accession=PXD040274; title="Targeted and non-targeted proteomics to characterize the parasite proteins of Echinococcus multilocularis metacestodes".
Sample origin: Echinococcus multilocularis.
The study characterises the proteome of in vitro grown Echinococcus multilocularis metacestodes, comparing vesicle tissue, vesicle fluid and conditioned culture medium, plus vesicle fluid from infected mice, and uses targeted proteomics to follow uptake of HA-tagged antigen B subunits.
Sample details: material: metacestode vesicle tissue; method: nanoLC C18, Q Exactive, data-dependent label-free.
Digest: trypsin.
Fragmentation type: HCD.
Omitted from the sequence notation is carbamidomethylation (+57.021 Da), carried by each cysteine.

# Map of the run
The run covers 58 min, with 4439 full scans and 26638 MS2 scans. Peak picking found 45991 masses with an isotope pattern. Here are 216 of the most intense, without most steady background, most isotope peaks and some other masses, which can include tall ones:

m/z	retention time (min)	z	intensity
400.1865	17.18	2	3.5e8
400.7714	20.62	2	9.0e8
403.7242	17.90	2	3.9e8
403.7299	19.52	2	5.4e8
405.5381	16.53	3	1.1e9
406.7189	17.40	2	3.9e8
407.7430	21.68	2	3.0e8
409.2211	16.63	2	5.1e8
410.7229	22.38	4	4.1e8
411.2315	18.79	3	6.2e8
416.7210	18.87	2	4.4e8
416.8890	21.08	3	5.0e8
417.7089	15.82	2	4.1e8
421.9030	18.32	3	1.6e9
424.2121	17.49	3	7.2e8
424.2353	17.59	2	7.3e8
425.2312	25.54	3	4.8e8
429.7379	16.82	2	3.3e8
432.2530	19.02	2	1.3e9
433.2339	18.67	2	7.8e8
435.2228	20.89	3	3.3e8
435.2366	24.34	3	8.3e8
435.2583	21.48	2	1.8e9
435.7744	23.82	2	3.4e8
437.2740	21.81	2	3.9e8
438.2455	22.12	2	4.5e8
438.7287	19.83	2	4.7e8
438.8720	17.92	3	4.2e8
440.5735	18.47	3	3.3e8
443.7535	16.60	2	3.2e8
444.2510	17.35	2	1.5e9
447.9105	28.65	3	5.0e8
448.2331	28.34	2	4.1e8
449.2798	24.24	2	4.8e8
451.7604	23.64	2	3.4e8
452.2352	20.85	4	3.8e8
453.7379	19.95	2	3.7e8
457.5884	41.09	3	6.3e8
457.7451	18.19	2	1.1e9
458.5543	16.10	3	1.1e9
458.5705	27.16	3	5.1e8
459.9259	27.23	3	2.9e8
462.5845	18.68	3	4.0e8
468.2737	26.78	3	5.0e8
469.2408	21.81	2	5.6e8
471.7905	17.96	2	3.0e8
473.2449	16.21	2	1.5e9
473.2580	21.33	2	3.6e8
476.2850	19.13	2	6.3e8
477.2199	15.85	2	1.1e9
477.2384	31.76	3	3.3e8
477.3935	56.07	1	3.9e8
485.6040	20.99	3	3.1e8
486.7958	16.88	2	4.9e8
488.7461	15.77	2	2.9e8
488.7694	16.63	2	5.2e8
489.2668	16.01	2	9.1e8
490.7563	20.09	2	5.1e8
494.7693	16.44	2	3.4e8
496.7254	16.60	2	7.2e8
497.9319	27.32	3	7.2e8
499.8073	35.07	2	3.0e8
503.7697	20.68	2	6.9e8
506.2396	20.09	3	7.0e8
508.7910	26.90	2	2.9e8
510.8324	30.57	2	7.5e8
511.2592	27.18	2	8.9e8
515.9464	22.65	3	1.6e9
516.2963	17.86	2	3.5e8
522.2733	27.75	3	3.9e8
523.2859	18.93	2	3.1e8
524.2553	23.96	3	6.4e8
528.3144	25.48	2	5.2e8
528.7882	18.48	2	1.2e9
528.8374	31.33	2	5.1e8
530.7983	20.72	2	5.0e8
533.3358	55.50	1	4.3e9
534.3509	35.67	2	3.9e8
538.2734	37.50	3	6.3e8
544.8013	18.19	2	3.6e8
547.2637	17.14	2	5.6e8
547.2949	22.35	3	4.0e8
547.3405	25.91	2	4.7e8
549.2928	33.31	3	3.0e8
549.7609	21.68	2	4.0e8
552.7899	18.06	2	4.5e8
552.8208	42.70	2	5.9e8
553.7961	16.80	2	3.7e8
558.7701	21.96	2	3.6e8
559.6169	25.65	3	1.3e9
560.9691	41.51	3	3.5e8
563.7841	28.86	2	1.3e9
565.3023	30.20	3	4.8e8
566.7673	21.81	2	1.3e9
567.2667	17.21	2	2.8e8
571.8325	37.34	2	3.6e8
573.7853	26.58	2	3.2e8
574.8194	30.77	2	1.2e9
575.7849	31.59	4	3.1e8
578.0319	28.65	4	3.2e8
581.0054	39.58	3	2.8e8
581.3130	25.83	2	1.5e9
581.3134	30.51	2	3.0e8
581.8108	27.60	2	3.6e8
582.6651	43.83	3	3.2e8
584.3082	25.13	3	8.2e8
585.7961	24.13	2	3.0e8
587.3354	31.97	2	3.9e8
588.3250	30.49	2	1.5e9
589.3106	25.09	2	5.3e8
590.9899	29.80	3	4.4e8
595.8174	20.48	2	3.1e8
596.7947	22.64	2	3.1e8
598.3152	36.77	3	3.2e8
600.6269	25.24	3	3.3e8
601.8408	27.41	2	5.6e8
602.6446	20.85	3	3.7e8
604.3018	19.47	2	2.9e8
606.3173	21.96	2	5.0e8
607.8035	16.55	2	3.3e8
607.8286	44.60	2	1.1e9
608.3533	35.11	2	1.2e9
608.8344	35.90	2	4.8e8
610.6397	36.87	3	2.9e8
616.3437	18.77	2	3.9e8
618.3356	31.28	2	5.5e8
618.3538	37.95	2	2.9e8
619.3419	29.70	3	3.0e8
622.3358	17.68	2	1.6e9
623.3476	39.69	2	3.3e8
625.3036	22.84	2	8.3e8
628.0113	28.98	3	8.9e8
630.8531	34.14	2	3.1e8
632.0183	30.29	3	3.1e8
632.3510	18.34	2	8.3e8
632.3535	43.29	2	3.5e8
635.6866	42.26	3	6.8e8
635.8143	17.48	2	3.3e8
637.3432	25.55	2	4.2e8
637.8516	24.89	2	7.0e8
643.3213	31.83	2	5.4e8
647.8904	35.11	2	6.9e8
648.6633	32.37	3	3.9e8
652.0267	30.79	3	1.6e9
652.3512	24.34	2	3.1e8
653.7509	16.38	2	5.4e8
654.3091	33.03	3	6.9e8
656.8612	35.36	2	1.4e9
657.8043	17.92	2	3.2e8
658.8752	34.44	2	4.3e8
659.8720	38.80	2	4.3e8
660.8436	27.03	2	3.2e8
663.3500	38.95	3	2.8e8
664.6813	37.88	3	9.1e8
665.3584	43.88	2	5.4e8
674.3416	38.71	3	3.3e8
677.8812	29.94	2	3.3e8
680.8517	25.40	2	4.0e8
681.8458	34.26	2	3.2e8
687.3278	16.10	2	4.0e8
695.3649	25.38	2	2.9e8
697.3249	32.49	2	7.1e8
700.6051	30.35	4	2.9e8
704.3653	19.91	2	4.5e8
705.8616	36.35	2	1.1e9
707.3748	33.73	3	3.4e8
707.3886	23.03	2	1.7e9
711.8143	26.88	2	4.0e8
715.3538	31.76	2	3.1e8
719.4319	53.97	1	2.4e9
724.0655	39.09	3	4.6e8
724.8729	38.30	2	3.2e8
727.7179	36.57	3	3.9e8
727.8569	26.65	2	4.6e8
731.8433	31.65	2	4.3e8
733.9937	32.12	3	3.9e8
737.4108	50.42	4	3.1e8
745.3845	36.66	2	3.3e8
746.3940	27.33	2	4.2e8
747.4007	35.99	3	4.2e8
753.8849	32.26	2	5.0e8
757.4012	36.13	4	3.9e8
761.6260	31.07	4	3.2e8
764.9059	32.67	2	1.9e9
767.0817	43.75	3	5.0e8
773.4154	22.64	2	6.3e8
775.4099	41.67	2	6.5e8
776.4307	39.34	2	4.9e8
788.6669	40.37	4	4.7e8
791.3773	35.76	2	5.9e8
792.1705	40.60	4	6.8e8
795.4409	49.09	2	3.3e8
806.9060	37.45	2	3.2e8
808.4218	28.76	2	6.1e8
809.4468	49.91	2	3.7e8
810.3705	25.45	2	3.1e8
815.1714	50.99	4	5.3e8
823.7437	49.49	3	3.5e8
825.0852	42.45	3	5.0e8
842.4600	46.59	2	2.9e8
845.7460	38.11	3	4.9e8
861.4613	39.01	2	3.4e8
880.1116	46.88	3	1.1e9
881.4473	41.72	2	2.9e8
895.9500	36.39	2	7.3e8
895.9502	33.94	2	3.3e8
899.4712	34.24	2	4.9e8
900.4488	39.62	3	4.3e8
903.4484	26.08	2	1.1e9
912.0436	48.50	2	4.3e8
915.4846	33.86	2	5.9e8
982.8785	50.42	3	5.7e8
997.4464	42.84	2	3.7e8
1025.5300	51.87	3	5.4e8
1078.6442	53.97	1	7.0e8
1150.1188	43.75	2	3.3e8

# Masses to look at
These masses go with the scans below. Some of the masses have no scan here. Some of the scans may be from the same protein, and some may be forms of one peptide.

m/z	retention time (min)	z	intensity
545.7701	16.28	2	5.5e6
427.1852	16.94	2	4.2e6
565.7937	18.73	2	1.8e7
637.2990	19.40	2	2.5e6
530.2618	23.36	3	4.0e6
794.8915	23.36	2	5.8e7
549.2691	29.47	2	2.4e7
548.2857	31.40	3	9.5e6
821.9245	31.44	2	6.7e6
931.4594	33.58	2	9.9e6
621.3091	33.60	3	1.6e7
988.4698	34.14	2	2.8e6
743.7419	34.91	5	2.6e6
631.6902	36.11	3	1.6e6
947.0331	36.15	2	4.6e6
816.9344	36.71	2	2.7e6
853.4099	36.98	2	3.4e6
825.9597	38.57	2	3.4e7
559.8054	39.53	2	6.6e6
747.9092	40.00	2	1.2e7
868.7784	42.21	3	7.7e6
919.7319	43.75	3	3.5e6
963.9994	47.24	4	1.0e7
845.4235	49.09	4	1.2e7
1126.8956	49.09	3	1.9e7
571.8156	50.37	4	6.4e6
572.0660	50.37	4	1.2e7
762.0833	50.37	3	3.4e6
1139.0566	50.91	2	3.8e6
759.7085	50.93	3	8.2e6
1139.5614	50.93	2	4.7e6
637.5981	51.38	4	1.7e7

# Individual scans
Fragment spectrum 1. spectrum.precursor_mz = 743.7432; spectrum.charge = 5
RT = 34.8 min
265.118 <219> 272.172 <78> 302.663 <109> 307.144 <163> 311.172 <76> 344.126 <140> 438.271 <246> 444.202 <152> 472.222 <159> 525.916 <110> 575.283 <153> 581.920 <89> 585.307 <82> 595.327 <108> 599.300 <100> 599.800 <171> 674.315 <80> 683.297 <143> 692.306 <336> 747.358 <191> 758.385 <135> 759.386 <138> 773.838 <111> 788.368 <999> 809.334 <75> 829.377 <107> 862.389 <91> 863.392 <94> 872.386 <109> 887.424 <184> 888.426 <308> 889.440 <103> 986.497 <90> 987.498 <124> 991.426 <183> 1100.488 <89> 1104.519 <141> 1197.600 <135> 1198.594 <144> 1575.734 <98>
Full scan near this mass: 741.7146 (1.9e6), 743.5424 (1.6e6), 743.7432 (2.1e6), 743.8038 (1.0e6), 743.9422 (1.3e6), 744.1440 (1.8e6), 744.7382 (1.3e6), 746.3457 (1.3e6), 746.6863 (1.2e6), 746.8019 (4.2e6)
Ions assigned: y2 307.144 | y3 444.202 | y6 747.358 | y7 862.389 | y8 991.426 | y9 1104.519 | y11²⁺ 674.315 | y13 1575.734 | y13²⁺ 788.368 | y13³⁺ 525.916 | y15²⁺ 888.426 | b2 265.118 | int(PMD) 344.126 | int(PMDK) 472.222 | int(PEGYK) 575.283 | int(PMDKI) 585.307 | y7 isotope 863.392
Best hit: TYPEGYKPPDEGPSEYQSIPMDKIEDFGVHCK picked at isotope +1
P(correct): 90%
Other candidates: n/a
Source protein: COP9 signalosome complex subunit 5 (EmuJ_000831400, A0A068Y7G0)

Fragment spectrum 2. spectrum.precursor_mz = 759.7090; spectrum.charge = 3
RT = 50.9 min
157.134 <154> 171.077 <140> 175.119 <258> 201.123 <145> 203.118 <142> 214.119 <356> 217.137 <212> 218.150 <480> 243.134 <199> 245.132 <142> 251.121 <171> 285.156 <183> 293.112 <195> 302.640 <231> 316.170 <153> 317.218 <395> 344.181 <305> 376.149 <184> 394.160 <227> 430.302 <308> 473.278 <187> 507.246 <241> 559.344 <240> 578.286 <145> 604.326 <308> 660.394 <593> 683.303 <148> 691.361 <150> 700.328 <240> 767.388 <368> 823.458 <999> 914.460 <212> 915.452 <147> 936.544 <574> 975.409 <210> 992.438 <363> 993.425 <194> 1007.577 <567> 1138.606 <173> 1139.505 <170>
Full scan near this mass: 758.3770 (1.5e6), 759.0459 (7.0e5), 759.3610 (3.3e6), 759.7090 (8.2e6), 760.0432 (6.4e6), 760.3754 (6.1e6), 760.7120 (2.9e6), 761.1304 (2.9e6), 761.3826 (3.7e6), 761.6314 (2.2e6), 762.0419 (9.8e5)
Ions assigned: y2 218.150 | y3 317.218 | y4 430.302 | y5 559.344 | y6 660.394 | y7 823.458 | y8 936.544 | y9 1007.577 | b2 214.119 | b3 285.156 | b7 700.328 | b9 992.438 | b10 1139.505 | y2-NH3 201.123 | b7-NH3 683.303 | b9-NH3 975.409 | int(EL) 243.134 | int(YE) 293.112 | int(MAL) 316.170 | int(TEL) 344.181 | int(YTE-H2O) 376.149 | int(YTE) 394.160 | int(LYTE) 507.246
Best hit: VNAQSEAYEFMALYTELVAK
P(correct): 99%
Other candidates: n/a
Source protein: COP9 signalosome complex subunit 5 (EmuJ_000831400, A0A068Y7G0)

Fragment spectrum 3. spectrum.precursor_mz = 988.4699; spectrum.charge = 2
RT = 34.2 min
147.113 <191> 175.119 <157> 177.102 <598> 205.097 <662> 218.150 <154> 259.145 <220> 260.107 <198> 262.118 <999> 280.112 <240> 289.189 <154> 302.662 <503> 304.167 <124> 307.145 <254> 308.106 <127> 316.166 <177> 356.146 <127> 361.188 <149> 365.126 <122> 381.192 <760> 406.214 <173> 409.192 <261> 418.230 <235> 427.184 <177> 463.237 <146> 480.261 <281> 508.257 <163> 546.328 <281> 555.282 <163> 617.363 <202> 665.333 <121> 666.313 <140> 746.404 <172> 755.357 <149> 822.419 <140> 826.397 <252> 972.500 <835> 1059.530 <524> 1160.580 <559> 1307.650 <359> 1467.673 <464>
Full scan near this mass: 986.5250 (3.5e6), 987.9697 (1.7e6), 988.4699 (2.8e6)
Ions assigned: none
Best hit: no reliable match

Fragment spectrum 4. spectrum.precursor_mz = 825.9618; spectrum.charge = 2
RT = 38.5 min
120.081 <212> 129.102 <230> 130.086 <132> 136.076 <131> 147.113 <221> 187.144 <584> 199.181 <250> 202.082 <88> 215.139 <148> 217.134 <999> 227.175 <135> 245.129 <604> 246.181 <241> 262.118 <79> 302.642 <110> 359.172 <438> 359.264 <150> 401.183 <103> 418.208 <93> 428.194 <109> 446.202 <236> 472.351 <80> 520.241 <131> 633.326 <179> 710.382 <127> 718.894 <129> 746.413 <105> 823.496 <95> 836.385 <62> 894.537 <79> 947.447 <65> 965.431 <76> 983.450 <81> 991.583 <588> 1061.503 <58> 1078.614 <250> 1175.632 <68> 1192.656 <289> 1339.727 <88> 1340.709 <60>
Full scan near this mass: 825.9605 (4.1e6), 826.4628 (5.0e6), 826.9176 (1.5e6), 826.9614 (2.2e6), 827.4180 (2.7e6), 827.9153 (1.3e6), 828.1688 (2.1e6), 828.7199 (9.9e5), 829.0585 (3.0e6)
Ions assigned: y1 147.113 | y2 246.181 | y3 359.264 | y4 472.351 | y7 823.496 | y8 894.537 | y9 991.583 | y10 1078.614 | y11 1192.656 | y12 1339.727 | y13²⁺ 718.894 | b2 215.139 | y1-H2O 129.102 | y1-NH3 130.086 | y11-NH3 1175.632 | y13-NH3²⁺ 710.382 | a2 187.144 | int(II-CO) 199.181 | int(NS) 202.082 | int(PF-CO) 217.134 | int(II) 227.175 | int(PF) 245.129 | int(FN) 262.118 | int(PFN) 359.172 | int(PFNS) 446.202 | int(PASTY) 520.241 | int(PASTYI) 633.326 | imm F 120.081 | imm Y 136.076
Best hit: TLPFNSPASTYIIVK
P(correct): 99%
Other candidates: n/a
Source protein: Coatomer subunit gamma (EmuJ_000129600, A0A087VZ69)

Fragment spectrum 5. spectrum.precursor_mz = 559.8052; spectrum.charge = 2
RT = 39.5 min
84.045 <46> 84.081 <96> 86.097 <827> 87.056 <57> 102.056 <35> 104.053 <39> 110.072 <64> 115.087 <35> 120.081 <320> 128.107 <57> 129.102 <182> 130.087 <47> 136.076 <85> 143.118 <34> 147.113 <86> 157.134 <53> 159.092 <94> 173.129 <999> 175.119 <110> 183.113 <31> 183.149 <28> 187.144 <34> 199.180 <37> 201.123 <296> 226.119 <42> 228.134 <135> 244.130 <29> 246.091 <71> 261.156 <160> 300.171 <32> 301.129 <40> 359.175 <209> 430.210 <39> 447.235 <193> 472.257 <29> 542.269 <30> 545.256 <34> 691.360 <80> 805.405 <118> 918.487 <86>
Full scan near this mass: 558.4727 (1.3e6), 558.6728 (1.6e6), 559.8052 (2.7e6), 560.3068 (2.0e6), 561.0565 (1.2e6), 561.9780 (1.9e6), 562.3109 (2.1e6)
Ions assigned: y1 147.113 | y2 261.156 | y3 447.235 | y5 691.360 | y6 805.405 | y7 918.487 | b2 201.123 | y1-H2O 129.102 | y1-NH3 130.087 | y2-NH3 244.130 | y3-NH3 430.210 | b2-H2O 183.113 | b5-NH3 542.269 | a2 173.129 | int(IN) 228.134 | int(NM) 246.091 | int(LW) 300.171 | int(WN) 301.129 | int(INM) 359.175 | int(IINM) 472.257 | int(NMLW) 545.256 | imm K-NH3 84.081 | imm L/I 86.097 | imm N 87.056 | imm M 104.053 | imm W 159.092
Best hit: SIINMLWNK
P(correct): 99%
Other candidates: n/a
Source protein: COP9 signalosome complex subunit 5 (EmuJ_000831400, A0A068Y7G0)

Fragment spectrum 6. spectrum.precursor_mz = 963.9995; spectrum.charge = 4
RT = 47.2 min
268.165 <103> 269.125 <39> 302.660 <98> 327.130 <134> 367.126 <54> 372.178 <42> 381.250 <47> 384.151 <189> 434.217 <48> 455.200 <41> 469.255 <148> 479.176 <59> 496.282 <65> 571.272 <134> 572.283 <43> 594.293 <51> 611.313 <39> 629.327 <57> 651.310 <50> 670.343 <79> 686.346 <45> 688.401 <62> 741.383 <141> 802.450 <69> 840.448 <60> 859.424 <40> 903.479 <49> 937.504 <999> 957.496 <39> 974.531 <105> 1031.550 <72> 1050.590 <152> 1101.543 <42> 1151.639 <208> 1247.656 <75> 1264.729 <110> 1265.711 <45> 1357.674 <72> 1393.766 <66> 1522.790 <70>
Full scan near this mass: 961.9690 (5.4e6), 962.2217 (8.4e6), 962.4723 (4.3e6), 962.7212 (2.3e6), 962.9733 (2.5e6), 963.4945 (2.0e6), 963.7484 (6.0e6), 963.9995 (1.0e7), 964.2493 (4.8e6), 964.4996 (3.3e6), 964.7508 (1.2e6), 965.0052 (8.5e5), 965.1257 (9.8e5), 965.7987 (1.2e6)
Ions assigned: y3 434.217 | y4 571.272 | y5 670.343 | y6 741.383 | y7 840.448 | y8 937.504 | y8²⁺ 469.255 | y9 1050.590 | y10 1151.639 | y11 1264.729 | y12 1393.766 | y13 1522.790 | y22²⁺ 1247.656 | b6 688.401 | b7 802.450 | b8 903.479 | b9 974.531 | b10 1031.550 | b13 1357.674 | b9-NH3 957.496 | int(PGI) 268.165 | int(GPN) 269.125 | int(PND) 327.130 | int(LEE) 372.178 | int(PGII) 381.250 | int(GPND) 384.151 | int(DEYA) 479.176
Best hit: FVVKDVNTAGPNDPGIIDEYALEELTLPVAVHMQR picked at isotope +2
P(correct): 99%
Other candidates: n/a
Source protein: Coatomer subunit gamma (EmuJ_000129600, A0A087VZ69)

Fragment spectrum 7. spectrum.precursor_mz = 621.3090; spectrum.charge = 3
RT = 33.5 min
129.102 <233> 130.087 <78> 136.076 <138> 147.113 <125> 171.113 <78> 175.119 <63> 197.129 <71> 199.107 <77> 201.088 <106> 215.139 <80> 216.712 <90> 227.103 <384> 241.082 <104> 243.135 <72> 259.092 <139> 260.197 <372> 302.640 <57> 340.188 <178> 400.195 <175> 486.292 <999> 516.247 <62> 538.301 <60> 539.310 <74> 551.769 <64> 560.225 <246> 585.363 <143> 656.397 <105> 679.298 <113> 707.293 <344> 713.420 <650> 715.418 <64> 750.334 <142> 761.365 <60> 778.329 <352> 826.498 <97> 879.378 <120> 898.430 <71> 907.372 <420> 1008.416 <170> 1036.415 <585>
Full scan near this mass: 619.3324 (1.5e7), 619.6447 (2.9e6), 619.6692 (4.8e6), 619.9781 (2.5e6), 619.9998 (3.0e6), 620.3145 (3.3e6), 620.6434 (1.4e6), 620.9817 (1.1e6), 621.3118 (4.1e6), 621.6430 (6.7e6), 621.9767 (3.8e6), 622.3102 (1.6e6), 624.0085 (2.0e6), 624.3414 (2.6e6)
Ions assigned: y1 147.113 | y2 260.197 | y4 486.292 | y5 585.363 | y6 656.397 | y7 713.420 | y8 826.498 | b3 400.195 | b4 560.225 | b5 707.293 | b6 778.329 | b7 907.372 | b8 1036.415 | y1-H2O 129.102 | y1-NH3 130.087 | a5 679.298 | a6 750.334 | a7 879.378 | a8 1008.416 | int(LG) 171.113 | int(VP) 197.129 | int(PE-CO) 199.107 | int(AE) 201.088 | int(EL-CO) 215.139 | int(PE) 227.103 | int(EE-H2O) 241.082 | int(EL) 243.135 | int(EE) 259.092 | int(PEI) 340.188
Best hit: RQDCFAEELGAVPEIK
P(correct): 99%
Other candidates: n/a
Source protein: Coatomer subunit gamma (EmuJ_000129600, A0A087VZ69)

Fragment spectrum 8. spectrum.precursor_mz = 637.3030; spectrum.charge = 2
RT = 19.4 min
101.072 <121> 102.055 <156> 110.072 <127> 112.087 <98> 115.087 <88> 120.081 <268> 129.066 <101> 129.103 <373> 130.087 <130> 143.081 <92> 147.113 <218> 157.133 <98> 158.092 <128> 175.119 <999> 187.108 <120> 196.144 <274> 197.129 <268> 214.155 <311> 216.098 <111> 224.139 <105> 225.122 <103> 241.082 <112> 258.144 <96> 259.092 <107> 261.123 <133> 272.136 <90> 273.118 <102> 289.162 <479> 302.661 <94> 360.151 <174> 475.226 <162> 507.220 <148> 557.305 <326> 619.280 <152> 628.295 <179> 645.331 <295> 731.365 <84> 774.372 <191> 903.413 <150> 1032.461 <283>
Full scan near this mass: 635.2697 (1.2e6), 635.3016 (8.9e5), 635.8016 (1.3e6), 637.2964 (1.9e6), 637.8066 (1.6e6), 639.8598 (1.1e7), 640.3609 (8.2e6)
Ions assigned: y1 175.119 | y2 289.162 | y4 475.226 | y6 645.331 | y7 774.372 | y8 903.413 | y9 1032.461 | y1-NH3 158.092 | y2-NH3 272.136 | b2-H2O 224.139 | b2-NH3 225.122 | a1 101.072 | a2 214.155 | p-H2O²⁺ 628.295 | int(EE-H2O) 241.082 | int(EE) 259.092 | imm E 102.055 | imm R-NH3 112.087
Best hit: QIEEEGLADNR
P(correct): 99%
Other candidates: n/a
Source protein: Coatomer subunit gamma (EmuJ_000129600, A0A087VZ69)

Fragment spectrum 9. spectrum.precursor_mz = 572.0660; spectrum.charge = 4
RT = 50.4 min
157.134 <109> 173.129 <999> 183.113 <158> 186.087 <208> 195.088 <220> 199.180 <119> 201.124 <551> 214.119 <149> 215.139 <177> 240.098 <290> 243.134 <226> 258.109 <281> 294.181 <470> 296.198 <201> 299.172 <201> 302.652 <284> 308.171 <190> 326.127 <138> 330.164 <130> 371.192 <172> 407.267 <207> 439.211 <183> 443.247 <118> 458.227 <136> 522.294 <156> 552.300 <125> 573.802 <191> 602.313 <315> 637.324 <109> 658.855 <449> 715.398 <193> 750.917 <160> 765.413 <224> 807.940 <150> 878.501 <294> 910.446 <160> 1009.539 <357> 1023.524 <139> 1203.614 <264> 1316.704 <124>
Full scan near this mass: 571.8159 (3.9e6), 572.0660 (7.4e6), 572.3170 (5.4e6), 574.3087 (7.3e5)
Ions assigned: y2 294.181 | y3 407.267 | y4 522.294 | y5 637.324 | y6 765.413 | y7 878.501 | y8 1009.539 | y9²⁺ 573.802 | y10 1203.614 | y10²⁺ 602.313 | y11 1316.704 | y11²⁺ 658.855 | y12²⁺ 715.398 | y13²⁺ 750.917 | y14²⁺ 807.940 | b2 201.124 | b4 443.247 | b2-H2O 183.113 | b3-H2O 296.198 | a2 173.129 | int(NA) 186.087 | int(GH) 195.088 | int(VN) 214.119 | int(LE-CO) 215.139 | int(EQ-H2O) 240.098 | int(LE) 243.134 | int(EQ) 258.109 | int(NAI) 299.172 | int(IGH) 308.171 | int(GHM) 326.127 | int(SLE) 330.164 | int(LEQ) 371.192 | int(IGHM) 439.211 | int(SLEQ) 458.227
Best hit: ISLEQVNAIIGHMIKDDIFK picked at isotope +1
P(correct): 99%
Other candidates: n/a
Source protein: COP9 signalosome complex subunit 5 (EmuJ_000831400, A0A068Y7G0)

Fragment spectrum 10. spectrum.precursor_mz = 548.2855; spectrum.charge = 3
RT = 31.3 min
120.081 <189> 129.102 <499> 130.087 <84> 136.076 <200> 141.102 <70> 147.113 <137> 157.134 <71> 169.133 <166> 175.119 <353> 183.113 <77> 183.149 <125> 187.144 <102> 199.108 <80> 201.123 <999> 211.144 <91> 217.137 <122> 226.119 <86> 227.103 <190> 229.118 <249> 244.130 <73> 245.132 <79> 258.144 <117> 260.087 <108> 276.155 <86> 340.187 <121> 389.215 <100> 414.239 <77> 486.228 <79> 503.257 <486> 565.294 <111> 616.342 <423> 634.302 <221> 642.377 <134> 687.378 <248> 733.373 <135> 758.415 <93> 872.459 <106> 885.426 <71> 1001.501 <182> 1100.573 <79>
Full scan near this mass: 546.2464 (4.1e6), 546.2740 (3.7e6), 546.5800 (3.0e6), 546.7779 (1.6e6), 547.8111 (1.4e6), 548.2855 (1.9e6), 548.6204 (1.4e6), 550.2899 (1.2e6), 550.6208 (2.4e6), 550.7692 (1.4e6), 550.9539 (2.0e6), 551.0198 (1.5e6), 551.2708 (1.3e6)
Ions assigned: y1 175.119 | y3 389.215 | y4 503.257 | y5 616.342 | y6 687.378 | y7 758.415 | y8 872.459 | y9 1001.501 | y10 1100.573 | b2 229.118 | b8 885.426 | y4-NH3 486.228 | a2 201.123 | int(DK) 244.130
Best hit: DLADKVENAAINVDR
P(correct): 99%
Other candidates: n/a
Source protein: COP9 signalosome complex subunit 5 (EmuJ_000831400, A0A068Y7G0)

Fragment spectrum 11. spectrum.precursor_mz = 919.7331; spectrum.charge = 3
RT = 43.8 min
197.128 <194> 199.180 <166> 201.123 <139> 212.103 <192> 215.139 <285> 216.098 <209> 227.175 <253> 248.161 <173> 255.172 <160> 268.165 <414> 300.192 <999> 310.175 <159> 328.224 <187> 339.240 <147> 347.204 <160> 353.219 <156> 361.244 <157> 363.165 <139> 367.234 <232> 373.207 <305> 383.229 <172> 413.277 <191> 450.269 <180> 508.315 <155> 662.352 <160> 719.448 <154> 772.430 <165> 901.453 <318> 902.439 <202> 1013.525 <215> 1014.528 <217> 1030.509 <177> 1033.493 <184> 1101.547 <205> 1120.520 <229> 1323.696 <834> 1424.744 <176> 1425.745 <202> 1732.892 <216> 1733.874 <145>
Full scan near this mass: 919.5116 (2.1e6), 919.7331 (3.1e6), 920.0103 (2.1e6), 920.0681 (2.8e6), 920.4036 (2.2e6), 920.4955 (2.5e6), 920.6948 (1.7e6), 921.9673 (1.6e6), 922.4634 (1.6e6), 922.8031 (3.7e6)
Ions assigned: y2 248.161 | y3 361.244 | y4 508.315 | y6 772.430 | y8 1030.509 | y9 1101.547 | b2 216.098 | b3 363.165
Best hit: TNFAAAWEEYGDDGEAEETYFLTK
P(correct): 90%
Other candidates: n/a
Source protein: Coatomer subunit gamma (EmuJ_000129600, A0A087VZ69)

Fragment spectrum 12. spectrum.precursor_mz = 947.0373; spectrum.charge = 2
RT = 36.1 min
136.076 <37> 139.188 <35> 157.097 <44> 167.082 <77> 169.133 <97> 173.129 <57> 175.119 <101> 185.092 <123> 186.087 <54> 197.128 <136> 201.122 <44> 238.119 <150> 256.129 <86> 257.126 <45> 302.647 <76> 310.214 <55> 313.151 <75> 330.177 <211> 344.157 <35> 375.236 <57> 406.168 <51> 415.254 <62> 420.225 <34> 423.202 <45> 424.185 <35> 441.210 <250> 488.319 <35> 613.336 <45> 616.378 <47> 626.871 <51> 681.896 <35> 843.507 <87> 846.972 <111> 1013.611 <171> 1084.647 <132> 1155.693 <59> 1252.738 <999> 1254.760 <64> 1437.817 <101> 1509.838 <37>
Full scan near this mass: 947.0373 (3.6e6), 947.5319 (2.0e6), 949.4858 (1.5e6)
Ions assigned: y1 175.119 | y3 375.236 | y4 488.319 | y5 616.378 | y7 843.507 | y9 1013.611 | y10 1084.647 | y11 1155.693 | y12 1252.738 | y12²⁺ 626.871 | y14 1437.817 | y17²⁺ 846.972 | b2 201.122 | y13-H2O²⁺ 681.896 | a2 173.129 | int(PS-CO) 157.097 | int(PS-H2O) 167.082 | int(PS) 185.092 | int(GQ) 186.087 | int(PSA-H2O) 238.119 | int(PSA) 256.129 | int(AGQ) 257.126 | int(PSAG) 313.151 | int(SAGQ) 344.157 | int(PSAGQ) 441.210
Best hit: SLPSAGQPAAGINLQITVR
P(correct): 90%
Other candidates: n/a
Source protein: Coatomer subunit gamma (EmuJ_000129600, A0A087VZ69)

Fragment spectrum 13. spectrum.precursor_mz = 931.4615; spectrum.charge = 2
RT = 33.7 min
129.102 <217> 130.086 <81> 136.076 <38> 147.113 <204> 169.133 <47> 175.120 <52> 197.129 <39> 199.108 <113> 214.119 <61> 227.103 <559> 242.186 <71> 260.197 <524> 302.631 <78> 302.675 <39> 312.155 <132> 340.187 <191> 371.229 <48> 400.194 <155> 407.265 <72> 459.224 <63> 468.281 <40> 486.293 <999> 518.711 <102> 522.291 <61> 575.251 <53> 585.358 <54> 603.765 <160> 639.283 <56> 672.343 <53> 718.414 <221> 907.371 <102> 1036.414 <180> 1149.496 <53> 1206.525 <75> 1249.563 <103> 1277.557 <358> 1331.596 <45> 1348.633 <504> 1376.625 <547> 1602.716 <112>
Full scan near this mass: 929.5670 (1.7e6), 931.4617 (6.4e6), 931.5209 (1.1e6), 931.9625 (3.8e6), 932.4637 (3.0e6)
Same neutral mass as scan 7, at another charge and at about the same time. Shared peaks include that scan's b3, b7, b8, y1, y2, y4 and y5.
Ions assigned: y1 147.113 | y2 260.197 | y4 486.293 | y5 585.358 | b3 400.194 | b7 907.371 | b8 1036.414 | b8²⁺ 518.711 | b9 1149.496 | b9²⁺ 575.251 | b10 1206.525 | b10²⁺ 603.765 | b11 1277.557 | b11²⁺ 639.283 | b12 1376.625 | b14 1602.716 | y1-H2O 129.102 | y1-NH3 130.086 | y2-H2O 242.186 | y3-H2O 371.229 | y4-H2O 468.281 | a11 1249.563 | a12 1348.633 | int(VP-CO) 169.133 | int(VP) 197.129 | int(PE-CO) 199.108 | int(PE) 227.103 | int(PEI) 340.187
Best hit: RQDCFAEELGAVPEIK
P(correct): 99%
Other candidates: n/a
Source protein: Coatomer subunit gamma (EmuJ_000129600, A0A087VZ69)

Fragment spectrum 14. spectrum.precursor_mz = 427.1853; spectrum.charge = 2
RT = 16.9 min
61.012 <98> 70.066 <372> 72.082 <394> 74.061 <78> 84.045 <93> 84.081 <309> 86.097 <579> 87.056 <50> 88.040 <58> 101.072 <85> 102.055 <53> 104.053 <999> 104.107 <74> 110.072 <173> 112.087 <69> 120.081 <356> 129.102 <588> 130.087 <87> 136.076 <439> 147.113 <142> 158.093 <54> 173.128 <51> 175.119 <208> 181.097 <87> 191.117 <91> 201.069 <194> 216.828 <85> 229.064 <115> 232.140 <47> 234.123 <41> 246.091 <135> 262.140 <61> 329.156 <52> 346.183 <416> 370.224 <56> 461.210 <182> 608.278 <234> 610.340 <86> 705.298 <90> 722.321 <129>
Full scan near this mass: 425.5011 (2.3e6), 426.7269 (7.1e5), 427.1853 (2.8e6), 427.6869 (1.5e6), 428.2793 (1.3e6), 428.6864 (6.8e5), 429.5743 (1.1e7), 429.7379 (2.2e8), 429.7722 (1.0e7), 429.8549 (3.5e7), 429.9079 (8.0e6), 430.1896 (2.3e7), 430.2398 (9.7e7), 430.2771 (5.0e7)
Ions assigned: y1 175.119 | y2 232.140 | y3 346.183 | y4 461.210 | y5 608.278 | y6 722.321 | b2 246.091 | y1-NH3 158.093 | y3-NH3 329.156 | y6-NH3 705.298 | b2-NH3 229.064 | imm N 87.056 | imm D 88.040 | imm M 104.053 | imm R-NH3 112.087 | imm F 120.081
Best hit: MNFDNGR
P(correct): 99%
Other candidates: n/a
Source protein: COP9 signalosome complex subunit 5 (EmuJ_000831400, A0A068Y7G0)

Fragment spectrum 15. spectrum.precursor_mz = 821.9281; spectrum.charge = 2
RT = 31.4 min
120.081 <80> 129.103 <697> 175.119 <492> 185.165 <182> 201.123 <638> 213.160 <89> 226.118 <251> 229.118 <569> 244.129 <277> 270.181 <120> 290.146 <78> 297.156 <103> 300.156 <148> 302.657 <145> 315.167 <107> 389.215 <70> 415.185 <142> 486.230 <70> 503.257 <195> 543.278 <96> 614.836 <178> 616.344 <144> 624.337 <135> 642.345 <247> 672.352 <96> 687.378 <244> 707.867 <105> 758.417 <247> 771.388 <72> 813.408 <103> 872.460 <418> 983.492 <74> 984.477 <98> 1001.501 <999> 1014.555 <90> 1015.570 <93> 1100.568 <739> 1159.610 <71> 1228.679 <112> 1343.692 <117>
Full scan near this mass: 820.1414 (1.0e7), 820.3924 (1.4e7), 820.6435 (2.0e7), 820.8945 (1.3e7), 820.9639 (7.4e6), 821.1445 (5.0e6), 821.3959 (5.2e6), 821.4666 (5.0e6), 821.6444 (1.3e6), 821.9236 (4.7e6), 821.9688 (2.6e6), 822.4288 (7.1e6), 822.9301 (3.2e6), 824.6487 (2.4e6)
Same neutral mass as scan 10, at another charge and at about the same time. Recurring here: that scan's y3, y4, y5, y6, y7, y8, y9 and y10.
Ions assigned: y1 175.119 | y2 290.146 | y3 389.215 | y4 503.257 | y5 616.344 | y6 687.378 | y7 758.417 | y8 872.460 | y9 1001.501 | y10 1100.568 | y11²⁺ 614.836 | y12 1343.692 | y12²⁺ 672.352 | y13²⁺ 707.867 | b2 229.118 | b3 300.156 | b4 415.185 | b5 543.278 | b6 642.345 | b7 771.388 | y4-NH3 486.230 | y9-H2O 983.492 | y9-NH3 984.477 | b6-H2O 624.337 | a2 201.123 | p-NH3²⁺ 813.408 | int(DK) 244.129 | int(ADK) 315.167
Best hit: DLADKVENAAINVDR
P(correct): 99%
Other candidates: n/a
Source protein: COP9 signalosome complex subunit 5 (EmuJ_000831400, A0A068Y7G0)

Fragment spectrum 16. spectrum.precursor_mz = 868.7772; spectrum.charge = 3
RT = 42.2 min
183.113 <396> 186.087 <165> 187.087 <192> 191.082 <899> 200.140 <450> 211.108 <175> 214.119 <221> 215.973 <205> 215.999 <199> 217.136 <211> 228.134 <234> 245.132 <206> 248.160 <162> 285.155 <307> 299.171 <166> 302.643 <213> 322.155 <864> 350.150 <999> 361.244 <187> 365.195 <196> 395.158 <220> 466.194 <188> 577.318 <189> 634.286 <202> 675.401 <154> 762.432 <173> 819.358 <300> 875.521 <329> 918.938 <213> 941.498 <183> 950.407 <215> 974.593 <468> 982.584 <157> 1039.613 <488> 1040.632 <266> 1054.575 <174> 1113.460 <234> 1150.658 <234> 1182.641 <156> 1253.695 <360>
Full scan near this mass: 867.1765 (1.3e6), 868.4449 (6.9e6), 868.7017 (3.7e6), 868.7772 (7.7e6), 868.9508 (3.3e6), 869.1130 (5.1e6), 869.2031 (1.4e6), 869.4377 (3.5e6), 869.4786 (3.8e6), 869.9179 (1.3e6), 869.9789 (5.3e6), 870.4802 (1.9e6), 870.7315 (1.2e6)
Ions assigned: y2 248.160 | y3 361.244 | y5 577.318 | y8 941.498 | y9 1054.575 | y10 1182.641 | y11 1253.695 | b2 350.150 | b5 634.286 | a2 322.155 | int(VNA) 285.155 | int(NAL) 299.171
Best hit: YWVNALNSDSTVAQLNHLTDLTK picked at isotope +1
P(correct): 90%
Other candidates: n/a
Source protein: COP9 signalosome complex subunit 5 (EmuJ_000831400, A0A068Y7G0)

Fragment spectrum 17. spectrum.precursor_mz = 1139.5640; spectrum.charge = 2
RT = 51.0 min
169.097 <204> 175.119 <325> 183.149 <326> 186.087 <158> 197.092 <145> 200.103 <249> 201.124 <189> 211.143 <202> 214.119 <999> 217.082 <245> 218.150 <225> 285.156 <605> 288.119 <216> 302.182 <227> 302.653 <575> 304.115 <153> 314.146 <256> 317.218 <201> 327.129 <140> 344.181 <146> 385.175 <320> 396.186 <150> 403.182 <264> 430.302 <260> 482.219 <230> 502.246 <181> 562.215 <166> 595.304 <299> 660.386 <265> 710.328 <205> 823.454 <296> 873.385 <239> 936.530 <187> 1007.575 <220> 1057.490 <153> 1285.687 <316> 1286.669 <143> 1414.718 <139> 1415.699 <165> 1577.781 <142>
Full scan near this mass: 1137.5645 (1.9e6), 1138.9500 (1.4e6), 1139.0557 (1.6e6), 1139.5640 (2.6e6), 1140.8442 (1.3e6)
Ions assigned: y2 218.150 | y3 317.218 | y4 430.302 | y6 660.386 | y7 823.454 | y8 936.530 | y9 1007.575 | y11 1285.687 | y12 1414.718 | y13 1577.781 | b2 214.119 | b3 285.156 | y2-NH3 201.124 | b2-NH3 197.092 | b4-NH3 396.186 | int(NA) 186.087 | int(AQ) 200.103 | int(SE) 217.082 | int(SEA) 288.119 | int(NAQ) 314.146 | int(TEL) 344.181
Best hit: VNAQSEAYEFMALYTELVAK picked at isotope +1
P(correct): 99%
Other candidates: n/a
Source protein: COP9 signalosome complex subunit 5 (EmuJ_000831400, A0A068Y7G0)

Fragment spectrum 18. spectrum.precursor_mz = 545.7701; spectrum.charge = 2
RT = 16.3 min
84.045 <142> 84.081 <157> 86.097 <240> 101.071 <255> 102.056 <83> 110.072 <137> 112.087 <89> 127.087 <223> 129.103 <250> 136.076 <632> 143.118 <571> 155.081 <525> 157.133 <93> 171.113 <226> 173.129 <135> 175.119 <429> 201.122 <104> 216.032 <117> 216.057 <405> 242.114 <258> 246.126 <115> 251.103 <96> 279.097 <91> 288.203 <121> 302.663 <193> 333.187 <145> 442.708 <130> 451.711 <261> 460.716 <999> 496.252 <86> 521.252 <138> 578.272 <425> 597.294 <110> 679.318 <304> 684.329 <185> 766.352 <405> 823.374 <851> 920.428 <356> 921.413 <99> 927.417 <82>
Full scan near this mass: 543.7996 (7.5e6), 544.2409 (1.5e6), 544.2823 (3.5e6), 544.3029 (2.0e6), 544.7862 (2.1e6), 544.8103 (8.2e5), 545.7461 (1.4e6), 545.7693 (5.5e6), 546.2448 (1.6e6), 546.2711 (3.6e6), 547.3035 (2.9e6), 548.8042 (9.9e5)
Ions assigned: y1 175.119 | y3 333.187 | y5 521.252 | y6 578.272 | y7 679.318 | y8 766.352 | y9 823.374 | y10 920.428 | y10²⁺ 460.716 | b2 171.113 | y10-H2O²⁺ 451.711 | a2 143.118 | int(PG-CO) 127.087 | int(PG) 155.081 | int(PGS) 242.114 | imm R-NH3 112.087
Best hit: AVPGSTGGMGTR
P(correct): 99%
Other candidates: n/a
Source protein: Coatomer subunit gamma (EmuJ_000129600, A0A087VZ69)

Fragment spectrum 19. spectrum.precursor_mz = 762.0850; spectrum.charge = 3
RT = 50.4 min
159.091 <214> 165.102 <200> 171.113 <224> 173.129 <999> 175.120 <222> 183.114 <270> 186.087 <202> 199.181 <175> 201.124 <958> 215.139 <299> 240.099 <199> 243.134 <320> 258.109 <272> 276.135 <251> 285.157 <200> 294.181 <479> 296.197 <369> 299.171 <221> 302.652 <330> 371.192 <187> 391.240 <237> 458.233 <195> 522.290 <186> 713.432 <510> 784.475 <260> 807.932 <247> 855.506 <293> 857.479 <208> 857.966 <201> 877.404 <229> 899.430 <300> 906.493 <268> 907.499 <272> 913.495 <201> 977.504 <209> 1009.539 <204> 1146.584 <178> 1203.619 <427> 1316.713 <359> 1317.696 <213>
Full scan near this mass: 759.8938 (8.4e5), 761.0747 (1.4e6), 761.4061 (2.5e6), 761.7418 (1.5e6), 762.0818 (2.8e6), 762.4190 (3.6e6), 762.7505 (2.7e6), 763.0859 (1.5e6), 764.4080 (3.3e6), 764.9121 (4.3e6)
Ions assigned: y2 294.181 | y4 522.290 | y8 1009.539 | y9 1146.584 | y10 1203.619 | y11 1316.713 | y14²⁺ 807.932 | y15²⁺ 857.479 | b2 201.124 | y17-NH3²⁺ 977.504 | b2-H2O 183.114 | b3-H2O 296.197 | a2 173.129 | int(IG) 171.113 | int(NA) 186.087 | int(LE-CO) 215.139 | int(EQ-H2O) 240.099 | int(LE) 243.134 | int(EQ) 258.109 | int(VNA) 285.157 | int(NAI) 299.171 | int(LEQ) 371.192
Best hit: ISLEQVNAIIGHMIKDDIFK
P(correct): 90%
Other candidates: n/a
Source protein: COP9 signalosome complex subunit 5 (EmuJ_000831400, A0A068Y7G0)

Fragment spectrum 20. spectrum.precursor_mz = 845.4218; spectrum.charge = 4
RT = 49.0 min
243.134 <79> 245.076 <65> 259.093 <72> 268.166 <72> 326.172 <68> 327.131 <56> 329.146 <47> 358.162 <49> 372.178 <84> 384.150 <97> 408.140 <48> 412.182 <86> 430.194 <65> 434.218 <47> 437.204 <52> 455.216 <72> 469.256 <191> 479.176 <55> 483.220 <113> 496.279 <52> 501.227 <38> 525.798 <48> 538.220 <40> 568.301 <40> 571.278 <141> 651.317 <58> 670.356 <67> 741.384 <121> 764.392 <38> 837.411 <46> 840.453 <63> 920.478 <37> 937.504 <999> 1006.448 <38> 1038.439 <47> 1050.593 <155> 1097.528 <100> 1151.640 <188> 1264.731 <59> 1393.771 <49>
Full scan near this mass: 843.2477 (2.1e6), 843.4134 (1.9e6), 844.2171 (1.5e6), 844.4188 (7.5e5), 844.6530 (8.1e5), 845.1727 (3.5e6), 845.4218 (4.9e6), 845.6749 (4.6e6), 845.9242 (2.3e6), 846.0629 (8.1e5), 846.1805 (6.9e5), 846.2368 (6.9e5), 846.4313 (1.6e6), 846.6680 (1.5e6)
Ions assigned: y3 434.218 | y4 571.278 | y6 741.384 | y7 840.453 | y8 937.504 | y8²⁺ 469.256 | y9 1050.593 | y9²⁺ 525.798 | y10 1151.640 | y11 1264.731 | y12 1393.771 | b3 329.146 | b4 430.194 | b5 501.227 | y8-NH3 920.478 | b4-H2O 412.182 | b5-H2O 483.220 | int(LE) 243.134 | int(DE) 245.076 | int(EE) 259.093 | int(PGI) 268.166 | int(PND) 327.131 | int(IDE) 358.162 | int(LEE) 372.178 | int(GPND) 384.150 | int(DEY) 408.140 | int(DEYA) 479.176 | int(PGIID) 496.279
Best hit: DVNTAGPNDPGIIDEYALEELTLPVAVHMQR picked at isotope +1
P(correct): 80%
Other candidates: DVNTAGPN[Deamidated]DPGIIDEYALEELTLPVAVHMQR (10%)
A deamidated peptide is hard to tell from a heavier isotope of the unmodified one.
Source protein: Coatomer subunit gamma (EmuJ_000129600, A0A087VZ69)

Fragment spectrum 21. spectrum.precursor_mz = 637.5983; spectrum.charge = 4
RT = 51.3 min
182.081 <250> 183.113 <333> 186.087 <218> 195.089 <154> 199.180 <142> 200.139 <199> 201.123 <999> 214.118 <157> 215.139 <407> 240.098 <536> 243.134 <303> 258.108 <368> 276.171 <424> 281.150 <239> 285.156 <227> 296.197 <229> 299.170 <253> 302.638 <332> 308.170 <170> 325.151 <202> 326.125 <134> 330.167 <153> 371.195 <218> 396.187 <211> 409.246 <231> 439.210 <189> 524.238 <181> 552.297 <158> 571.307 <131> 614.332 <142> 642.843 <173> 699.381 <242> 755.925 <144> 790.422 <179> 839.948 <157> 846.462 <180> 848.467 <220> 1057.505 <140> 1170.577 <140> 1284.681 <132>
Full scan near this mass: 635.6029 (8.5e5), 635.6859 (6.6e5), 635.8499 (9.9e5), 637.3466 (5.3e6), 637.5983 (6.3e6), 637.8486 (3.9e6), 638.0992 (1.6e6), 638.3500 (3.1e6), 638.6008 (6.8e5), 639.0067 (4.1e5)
Ions assigned: y1 182.081 | y2 281.150 | y3 409.246 | y14²⁺ 846.462 | b2 201.123 | b5 571.307 | b2-H2O 183.113 | b3-H2O 296.197 | int(VNA) 285.156 | int(NAI) 299.170 | int(IGH) 308.170 | int(SLE) 330.167 | int(LEQ) 371.195 | int(IGHM) 439.210
Best hit: ISLEQVNAIIGHMIKDDIFKVY picked at isotope +1
P(correct): 90%
Other candidates: n/a
Source protein: COP9 signalosome complex subunit 5 (EmuJ_000831400, A0A068Y7G0)

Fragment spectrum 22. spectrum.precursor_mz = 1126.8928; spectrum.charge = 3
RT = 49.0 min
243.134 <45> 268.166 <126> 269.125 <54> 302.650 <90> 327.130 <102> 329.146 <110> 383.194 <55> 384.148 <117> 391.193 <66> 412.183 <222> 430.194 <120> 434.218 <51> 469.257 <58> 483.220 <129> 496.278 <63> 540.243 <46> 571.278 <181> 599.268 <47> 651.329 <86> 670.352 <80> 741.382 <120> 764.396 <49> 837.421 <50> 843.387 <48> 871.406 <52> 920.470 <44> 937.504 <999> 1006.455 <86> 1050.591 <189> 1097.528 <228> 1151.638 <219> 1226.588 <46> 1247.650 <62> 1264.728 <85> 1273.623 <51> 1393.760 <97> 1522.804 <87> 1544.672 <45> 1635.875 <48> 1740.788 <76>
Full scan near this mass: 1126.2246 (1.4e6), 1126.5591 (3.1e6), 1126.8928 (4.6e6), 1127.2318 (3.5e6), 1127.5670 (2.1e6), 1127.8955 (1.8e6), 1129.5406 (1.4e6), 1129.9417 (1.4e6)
Ions assigned: y3 434.218 | y4 571.278 | y5 670.352 | y6 741.382 | y8 937.504 | y8²⁺ 469.257 | y9 1050.591 | y10 1151.638 | y11 1264.728 | y12 1393.760 | y13 1522.804 | y14 1635.875 | y22²⁺ 1247.650 | b3 329.146 | b4 430.194 | y8-NH3 920.470 | b4-H2O 412.183 | b5-H2O 483.220 | b6-H2O 540.243 | int(LE) 243.134 | int(PGI) 268.166 | int(GPN) 269.125 | int(PND) 327.130 | int(DPGI) 383.194 | int(PGIID) 496.278
Best hit: DVNTAGPNDPGIIDEYALEELTLPVAVHMQR picked at isotope +1
P(correct): 70%
Other candidates: DVNTAGPN[Deamidated]DPGIIDEYALEELTLPVAVHMQR (20%)
A deamidated peptide is hard to tell from a heavier isotope of the unmodified one.
Source protein: Coatomer subunit gamma (EmuJ_000129600, A0A087VZ69)

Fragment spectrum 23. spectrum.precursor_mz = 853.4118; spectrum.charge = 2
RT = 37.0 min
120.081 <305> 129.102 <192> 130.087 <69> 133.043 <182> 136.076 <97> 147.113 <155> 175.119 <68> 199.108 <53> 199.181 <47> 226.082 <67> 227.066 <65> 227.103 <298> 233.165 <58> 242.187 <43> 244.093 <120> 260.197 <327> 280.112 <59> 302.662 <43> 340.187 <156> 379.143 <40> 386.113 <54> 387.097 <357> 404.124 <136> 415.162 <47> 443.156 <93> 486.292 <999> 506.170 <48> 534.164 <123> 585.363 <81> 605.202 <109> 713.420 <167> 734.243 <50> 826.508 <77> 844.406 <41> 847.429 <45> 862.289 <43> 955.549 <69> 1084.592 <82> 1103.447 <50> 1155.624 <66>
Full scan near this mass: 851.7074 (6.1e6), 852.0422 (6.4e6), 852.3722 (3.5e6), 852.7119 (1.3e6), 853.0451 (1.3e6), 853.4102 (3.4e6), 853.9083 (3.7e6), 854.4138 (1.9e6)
Against scan 7, this peptide measures about 156.10 Da lighter. Recurring here: scan 7's y1, y2, y4, y5, y7 and y8. Shifted by that mass: scan 7's b3 to 244.093 (b2 here), b4 to 404.124 (b3 here).
Ions assigned: y1 147.113 | y2 260.197 | y4 486.292 | y5 585.363 | y7 713.420 | y8 826.508 | y9 955.549 | y10 1084.592 | y11 1155.624 | b2 244.093 | b3 404.124 | y1-H2O 129.102 | y1-NH3 130.087 | y2-H2O 242.187 | b2-H2O 226.082 | b2-NH3 227.066 | b3-H2O 386.113 | b3-NH3 387.097 | b4-NH3 534.164 | b5-NH3 605.202 | b6-NH3 734.243 | b10-H2O 1103.447 | p-H2O²⁺ 844.406 | int(PE-CO) 199.108 | int(PE) 227.103 | int(PEI) 340.187 | int(CFA) 379.143 | imm F 120.081 | imm C(cam) 133.043
Best hit: QDCFAEELGAVPEIK
P(correct): 99%
Other candidates: n/a
Source protein: Coatomer subunit gamma (EmuJ_000129600, A0A087VZ69)

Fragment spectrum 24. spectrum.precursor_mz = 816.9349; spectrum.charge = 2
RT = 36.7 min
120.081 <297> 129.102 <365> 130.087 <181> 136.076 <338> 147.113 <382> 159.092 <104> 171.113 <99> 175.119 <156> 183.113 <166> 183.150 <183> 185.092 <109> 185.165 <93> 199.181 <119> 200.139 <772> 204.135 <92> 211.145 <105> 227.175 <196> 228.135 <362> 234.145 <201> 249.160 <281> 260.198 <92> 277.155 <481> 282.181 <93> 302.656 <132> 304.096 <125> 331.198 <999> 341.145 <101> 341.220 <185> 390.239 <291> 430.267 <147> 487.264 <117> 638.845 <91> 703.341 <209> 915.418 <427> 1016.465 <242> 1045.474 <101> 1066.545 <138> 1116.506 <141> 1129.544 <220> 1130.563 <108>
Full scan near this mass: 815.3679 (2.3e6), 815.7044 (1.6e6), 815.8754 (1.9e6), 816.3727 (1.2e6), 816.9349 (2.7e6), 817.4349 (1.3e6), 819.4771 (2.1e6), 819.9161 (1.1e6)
Ions assigned: y1 147.113 | y2 234.145 | y3 331.198 | y4 430.267 | b2 228.135 | b3 341.220 | y1-H2O 129.102 | y1-NH3 130.087 | a2 200.139 | imm F 120.081
Best hit: NLLDSAQSNLFVPSK
P(correct): 90%
Other candidates: n/a
Source protein: TMEM9 (EmuJ_000419300, A0A068XXN4)
Another precursor seems to contribute: YLLLLTPDSESPQR [z=2] - y1 175.119 | b2 277.155 | b3 390.239 | y4 487.264 | y6 703.341 | y8 915.418 | y9 1016.465 | y10 1129.544

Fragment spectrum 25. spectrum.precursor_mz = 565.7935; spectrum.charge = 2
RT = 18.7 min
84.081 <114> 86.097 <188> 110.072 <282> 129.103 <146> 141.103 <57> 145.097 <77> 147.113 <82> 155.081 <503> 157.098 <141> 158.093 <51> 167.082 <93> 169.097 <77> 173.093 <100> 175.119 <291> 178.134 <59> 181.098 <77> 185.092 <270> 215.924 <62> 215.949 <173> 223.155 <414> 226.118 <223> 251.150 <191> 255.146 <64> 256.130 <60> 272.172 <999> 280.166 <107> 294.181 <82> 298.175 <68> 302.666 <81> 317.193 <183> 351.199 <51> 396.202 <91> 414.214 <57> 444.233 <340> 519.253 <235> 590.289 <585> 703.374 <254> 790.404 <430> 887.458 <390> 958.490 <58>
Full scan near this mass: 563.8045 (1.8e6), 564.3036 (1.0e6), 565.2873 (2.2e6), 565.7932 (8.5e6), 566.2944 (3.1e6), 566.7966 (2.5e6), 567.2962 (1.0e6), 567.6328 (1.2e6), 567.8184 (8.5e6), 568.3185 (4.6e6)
Ions assigned: y1 175.119 | y3 317.193 | y5 519.253 | y6 590.289 | y7 703.374 | y8 790.404 | y9 887.458 | y9²⁺ 444.233 | y10 958.490 | b2 173.093 | y1-NH3 158.093 | y4-H2O 414.214 | b2-H2O 155.081 | b3-H2O 226.118 | a2 145.097 | int(AP-CO) 141.103 | int(PS-CO) 157.098 | int(PS-H2O) 167.082 | int(AP) 169.097 | int(PS) 185.092 | int(APS) 256.130 | int(PSI-H2O) 280.166 | int(PSI) 298.175 | imm L/I 86.097
Best hit: ATAPSIASDAAR
P(correct): 99%
Other candidates: n/a
Source protein: COP9 signalosome complex subunit 5 (EmuJ_000831400, A0A068Y7G0)

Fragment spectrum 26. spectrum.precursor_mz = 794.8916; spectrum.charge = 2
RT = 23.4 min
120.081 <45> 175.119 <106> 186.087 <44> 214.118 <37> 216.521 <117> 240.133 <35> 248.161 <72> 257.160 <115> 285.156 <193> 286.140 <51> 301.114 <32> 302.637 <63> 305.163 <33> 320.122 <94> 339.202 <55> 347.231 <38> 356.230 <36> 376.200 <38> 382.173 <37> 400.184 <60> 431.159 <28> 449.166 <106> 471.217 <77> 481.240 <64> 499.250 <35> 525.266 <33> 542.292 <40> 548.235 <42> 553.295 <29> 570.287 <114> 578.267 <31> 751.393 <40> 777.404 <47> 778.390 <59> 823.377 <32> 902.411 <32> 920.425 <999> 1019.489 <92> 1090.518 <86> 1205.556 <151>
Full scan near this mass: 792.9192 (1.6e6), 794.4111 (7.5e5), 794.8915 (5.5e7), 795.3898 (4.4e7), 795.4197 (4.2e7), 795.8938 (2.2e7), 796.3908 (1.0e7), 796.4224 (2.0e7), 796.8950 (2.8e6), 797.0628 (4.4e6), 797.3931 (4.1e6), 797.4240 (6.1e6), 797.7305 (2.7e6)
Relative to scan 18, the neutral mass is about 498.24 Da heavier. Shared peaks include scan 18's y1, y6, y9 and y10. Moved by the same mass: scan 18's y5 to 1019.489 (y11 here).
Ions assigned: y1 175.119 | y6 578.267 | y9 823.377 | y10 920.425 | y11 1019.489 | y12 1090.518 | y13 1205.556 | b3 214.118 | b4 285.156 | b6 499.250 | b7 570.287 | y10-H2O 902.411 | b6-H2O 481.240 | a4 257.160 | a7 542.292 | int(GGA) 186.087 | int(AVD) 286.140 | int(PGSTG) 400.184
Best hit: VGGAVDAVPGSTGGMGTR
P(correct): 99%
Other candidates: n/a
Source protein: Coatomer subunit gamma (EmuJ_000129600, A0A087VZ69)

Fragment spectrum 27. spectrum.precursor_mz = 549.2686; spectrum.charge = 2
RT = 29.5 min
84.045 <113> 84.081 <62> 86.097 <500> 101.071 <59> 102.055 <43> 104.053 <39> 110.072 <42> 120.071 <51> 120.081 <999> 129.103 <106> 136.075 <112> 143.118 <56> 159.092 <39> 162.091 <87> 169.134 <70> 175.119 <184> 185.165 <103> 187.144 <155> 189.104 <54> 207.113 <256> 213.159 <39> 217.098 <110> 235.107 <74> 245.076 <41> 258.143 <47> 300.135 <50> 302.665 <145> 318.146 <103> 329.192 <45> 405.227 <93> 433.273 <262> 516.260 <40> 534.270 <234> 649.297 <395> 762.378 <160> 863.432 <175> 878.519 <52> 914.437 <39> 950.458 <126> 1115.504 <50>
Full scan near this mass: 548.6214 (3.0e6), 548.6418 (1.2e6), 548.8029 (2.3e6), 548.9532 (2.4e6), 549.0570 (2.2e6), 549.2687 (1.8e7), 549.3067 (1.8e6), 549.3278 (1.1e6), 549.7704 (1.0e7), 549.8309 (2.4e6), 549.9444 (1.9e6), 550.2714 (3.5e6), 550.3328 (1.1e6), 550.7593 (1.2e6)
Ions assigned: y1 175.119 | y3 405.227 | y4 534.270 | y5 649.297 | y6 762.378 | y7 863.432 | y8 950.458 | b2 235.107 | y4-H2O 516.260 | b2-H2O 217.098 | b3-H2O 318.146 | a2 207.113 | int(DE) 245.076 | imm E-H2O 84.045 | imm L/I 86.097 | imm E 102.055 | imm M 104.053 | imm F 120.081
Best hit: FSTLDEMVR
P(correct): 99%
Other candidates: n/a
Source protein: Coatomer subunit gamma (EmuJ_000129600, A0A087VZ69)

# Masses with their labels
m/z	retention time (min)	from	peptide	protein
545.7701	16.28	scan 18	AVPGSTGGMGTR	Coatomer subunit gamma (A0A087VZ69)
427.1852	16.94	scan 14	MNFDNGR	COP9 signalosome complex subunit 5 (A0A068Y7G0)
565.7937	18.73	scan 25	ATAPSIASDAAR	COP9 signalosome complex subunit 5 (A0A068Y7G0)
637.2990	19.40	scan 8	QIEEEGLADNR	Coatomer subunit gamma (A0A087VZ69)
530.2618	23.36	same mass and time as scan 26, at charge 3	VGGAVDAVPGSTGGMGTR	Coatomer subunit gamma (A0A087VZ69)
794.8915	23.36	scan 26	VGGAVDAVPGSTGGMGTR	Coatomer subunit gamma (A0A087VZ69)
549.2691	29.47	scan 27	FSTLDEMVR	Coatomer subunit gamma (A0A087VZ69)
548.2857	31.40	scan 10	DLADKVENAAINVDR	COP9 signalosome complex subunit 5 (A0A068Y7G0)
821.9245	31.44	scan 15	DLADKVENAAINVDR	COP9 signalosome complex subunit 5 (A0A068Y7G0)
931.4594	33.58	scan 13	RQDCFAEELGAVPEIK	Coatomer subunit gamma (A0A087VZ69)
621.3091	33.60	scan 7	RQDCFAEELGAVPEIK	Coatomer subunit gamma (A0A087VZ69)
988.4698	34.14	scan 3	unknown	-
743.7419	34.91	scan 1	TYPEGYKPPDEGPSEYQSIPMDKIEDFGVHCK picked at isotope +1	COP9 signalosome complex subunit 5 (A0A068Y7G0)
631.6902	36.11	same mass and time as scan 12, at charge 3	SLPSAGQPAAGINLQITVR	Coatomer subunit gamma (A0A087VZ69)
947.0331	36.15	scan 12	SLPSAGQPAAGINLQITVR	Coatomer subunit gamma (A0A087VZ69)
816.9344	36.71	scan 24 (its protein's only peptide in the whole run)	NLLDSAQSNLFVPSK	TMEM9 (A0A068XXN4) (rests on one peptide)
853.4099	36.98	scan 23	QDCFAEELGAVPEIK	Coatomer subunit gamma (A0A087VZ69)
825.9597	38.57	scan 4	TLPFNSPASTYIIVK	Coatomer subunit gamma (A0A087VZ69)
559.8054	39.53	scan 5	SIINMLWNK	COP9 signalosome complex subunit 5 (A0A068Y7G0)
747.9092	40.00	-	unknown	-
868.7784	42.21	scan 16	YWVNALNSDSTVAQLNHLTDLTK picked at isotope +1	COP9 signalosome complex subunit 5 (A0A068Y7G0)
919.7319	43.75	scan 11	TNFAAAWEEYGDDGEAEETYFLTK	Coatomer subunit gamma (A0A087VZ69)
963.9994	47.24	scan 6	FVVKDVNTAGPNDPGIIDEYALEELTLPVAVHMQR picked at isotope +2	Coatomer subunit gamma (A0A087VZ69)
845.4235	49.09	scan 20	DVNTAGPNDPGIIDEYALEELTLPVAVHMQR picked at isotope +1 (uncertain)	Coatomer subunit gamma (A0A087VZ69)
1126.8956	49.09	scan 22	DVNTAGPNDPGIIDEYALEELTLPVAVHMQR picked at isotope +1 (uncertain)	Coatomer subunit gamma (A0A087VZ69)
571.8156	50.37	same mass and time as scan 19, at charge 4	ISLEQVNAIIGHMIKDDIFK	COP9 signalosome complex subunit 5 (A0A068Y7G0)
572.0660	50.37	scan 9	ISLEQVNAIIGHMIKDDIFK picked at isotope +1	COP9 signalosome complex subunit 5 (A0A068Y7G0)
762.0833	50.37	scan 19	ISLEQVNAIIGHMIKDDIFK	COP9 signalosome complex subunit 5 (A0A068Y7G0)
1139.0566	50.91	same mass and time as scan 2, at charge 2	VNAQSEAYEFMALYTELVAK	COP9 signalosome complex subunit 5 (A0A068Y7G0)
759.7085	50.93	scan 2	VNAQSEAYEFMALYTELVAK	COP9 signalosome complex subunit 5 (A0A068Y7G0)
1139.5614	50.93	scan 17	VNAQSEAYEFMALYTELVAK picked at isotope +1	COP9 signalosome complex subunit 5 (A0A068Y7G0)
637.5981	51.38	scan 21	ISLEQVNAIIGHMIKDDIFKVY picked at isotope +1	COP9 signalosome complex subunit 5 (A0A068Y7G0)

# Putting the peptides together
- Scans 1, 2, 5, 9, 10, 14, 15, 16, 17, 19, 21 and 25: 9 peptides of COP9 signalosome complex subunit 5 (EmuJ_000831400, A0A068Y7G0). These scans cover residues 28-39, 134-153, 215-246, 263-316 and 331-352 of its 352 residues.
- Scans 4, 6, 7, 8, 11, 12, 13, 18, 20, 22, 23, 26 and 27: 11 peptides of Coatomer subunit gamma (EmuJ_000129600, A0A087VZ69). These scans cover residues 239-249, 630-663, 736-750, 767-801, 805-837 and 885-903 of its 918 residues.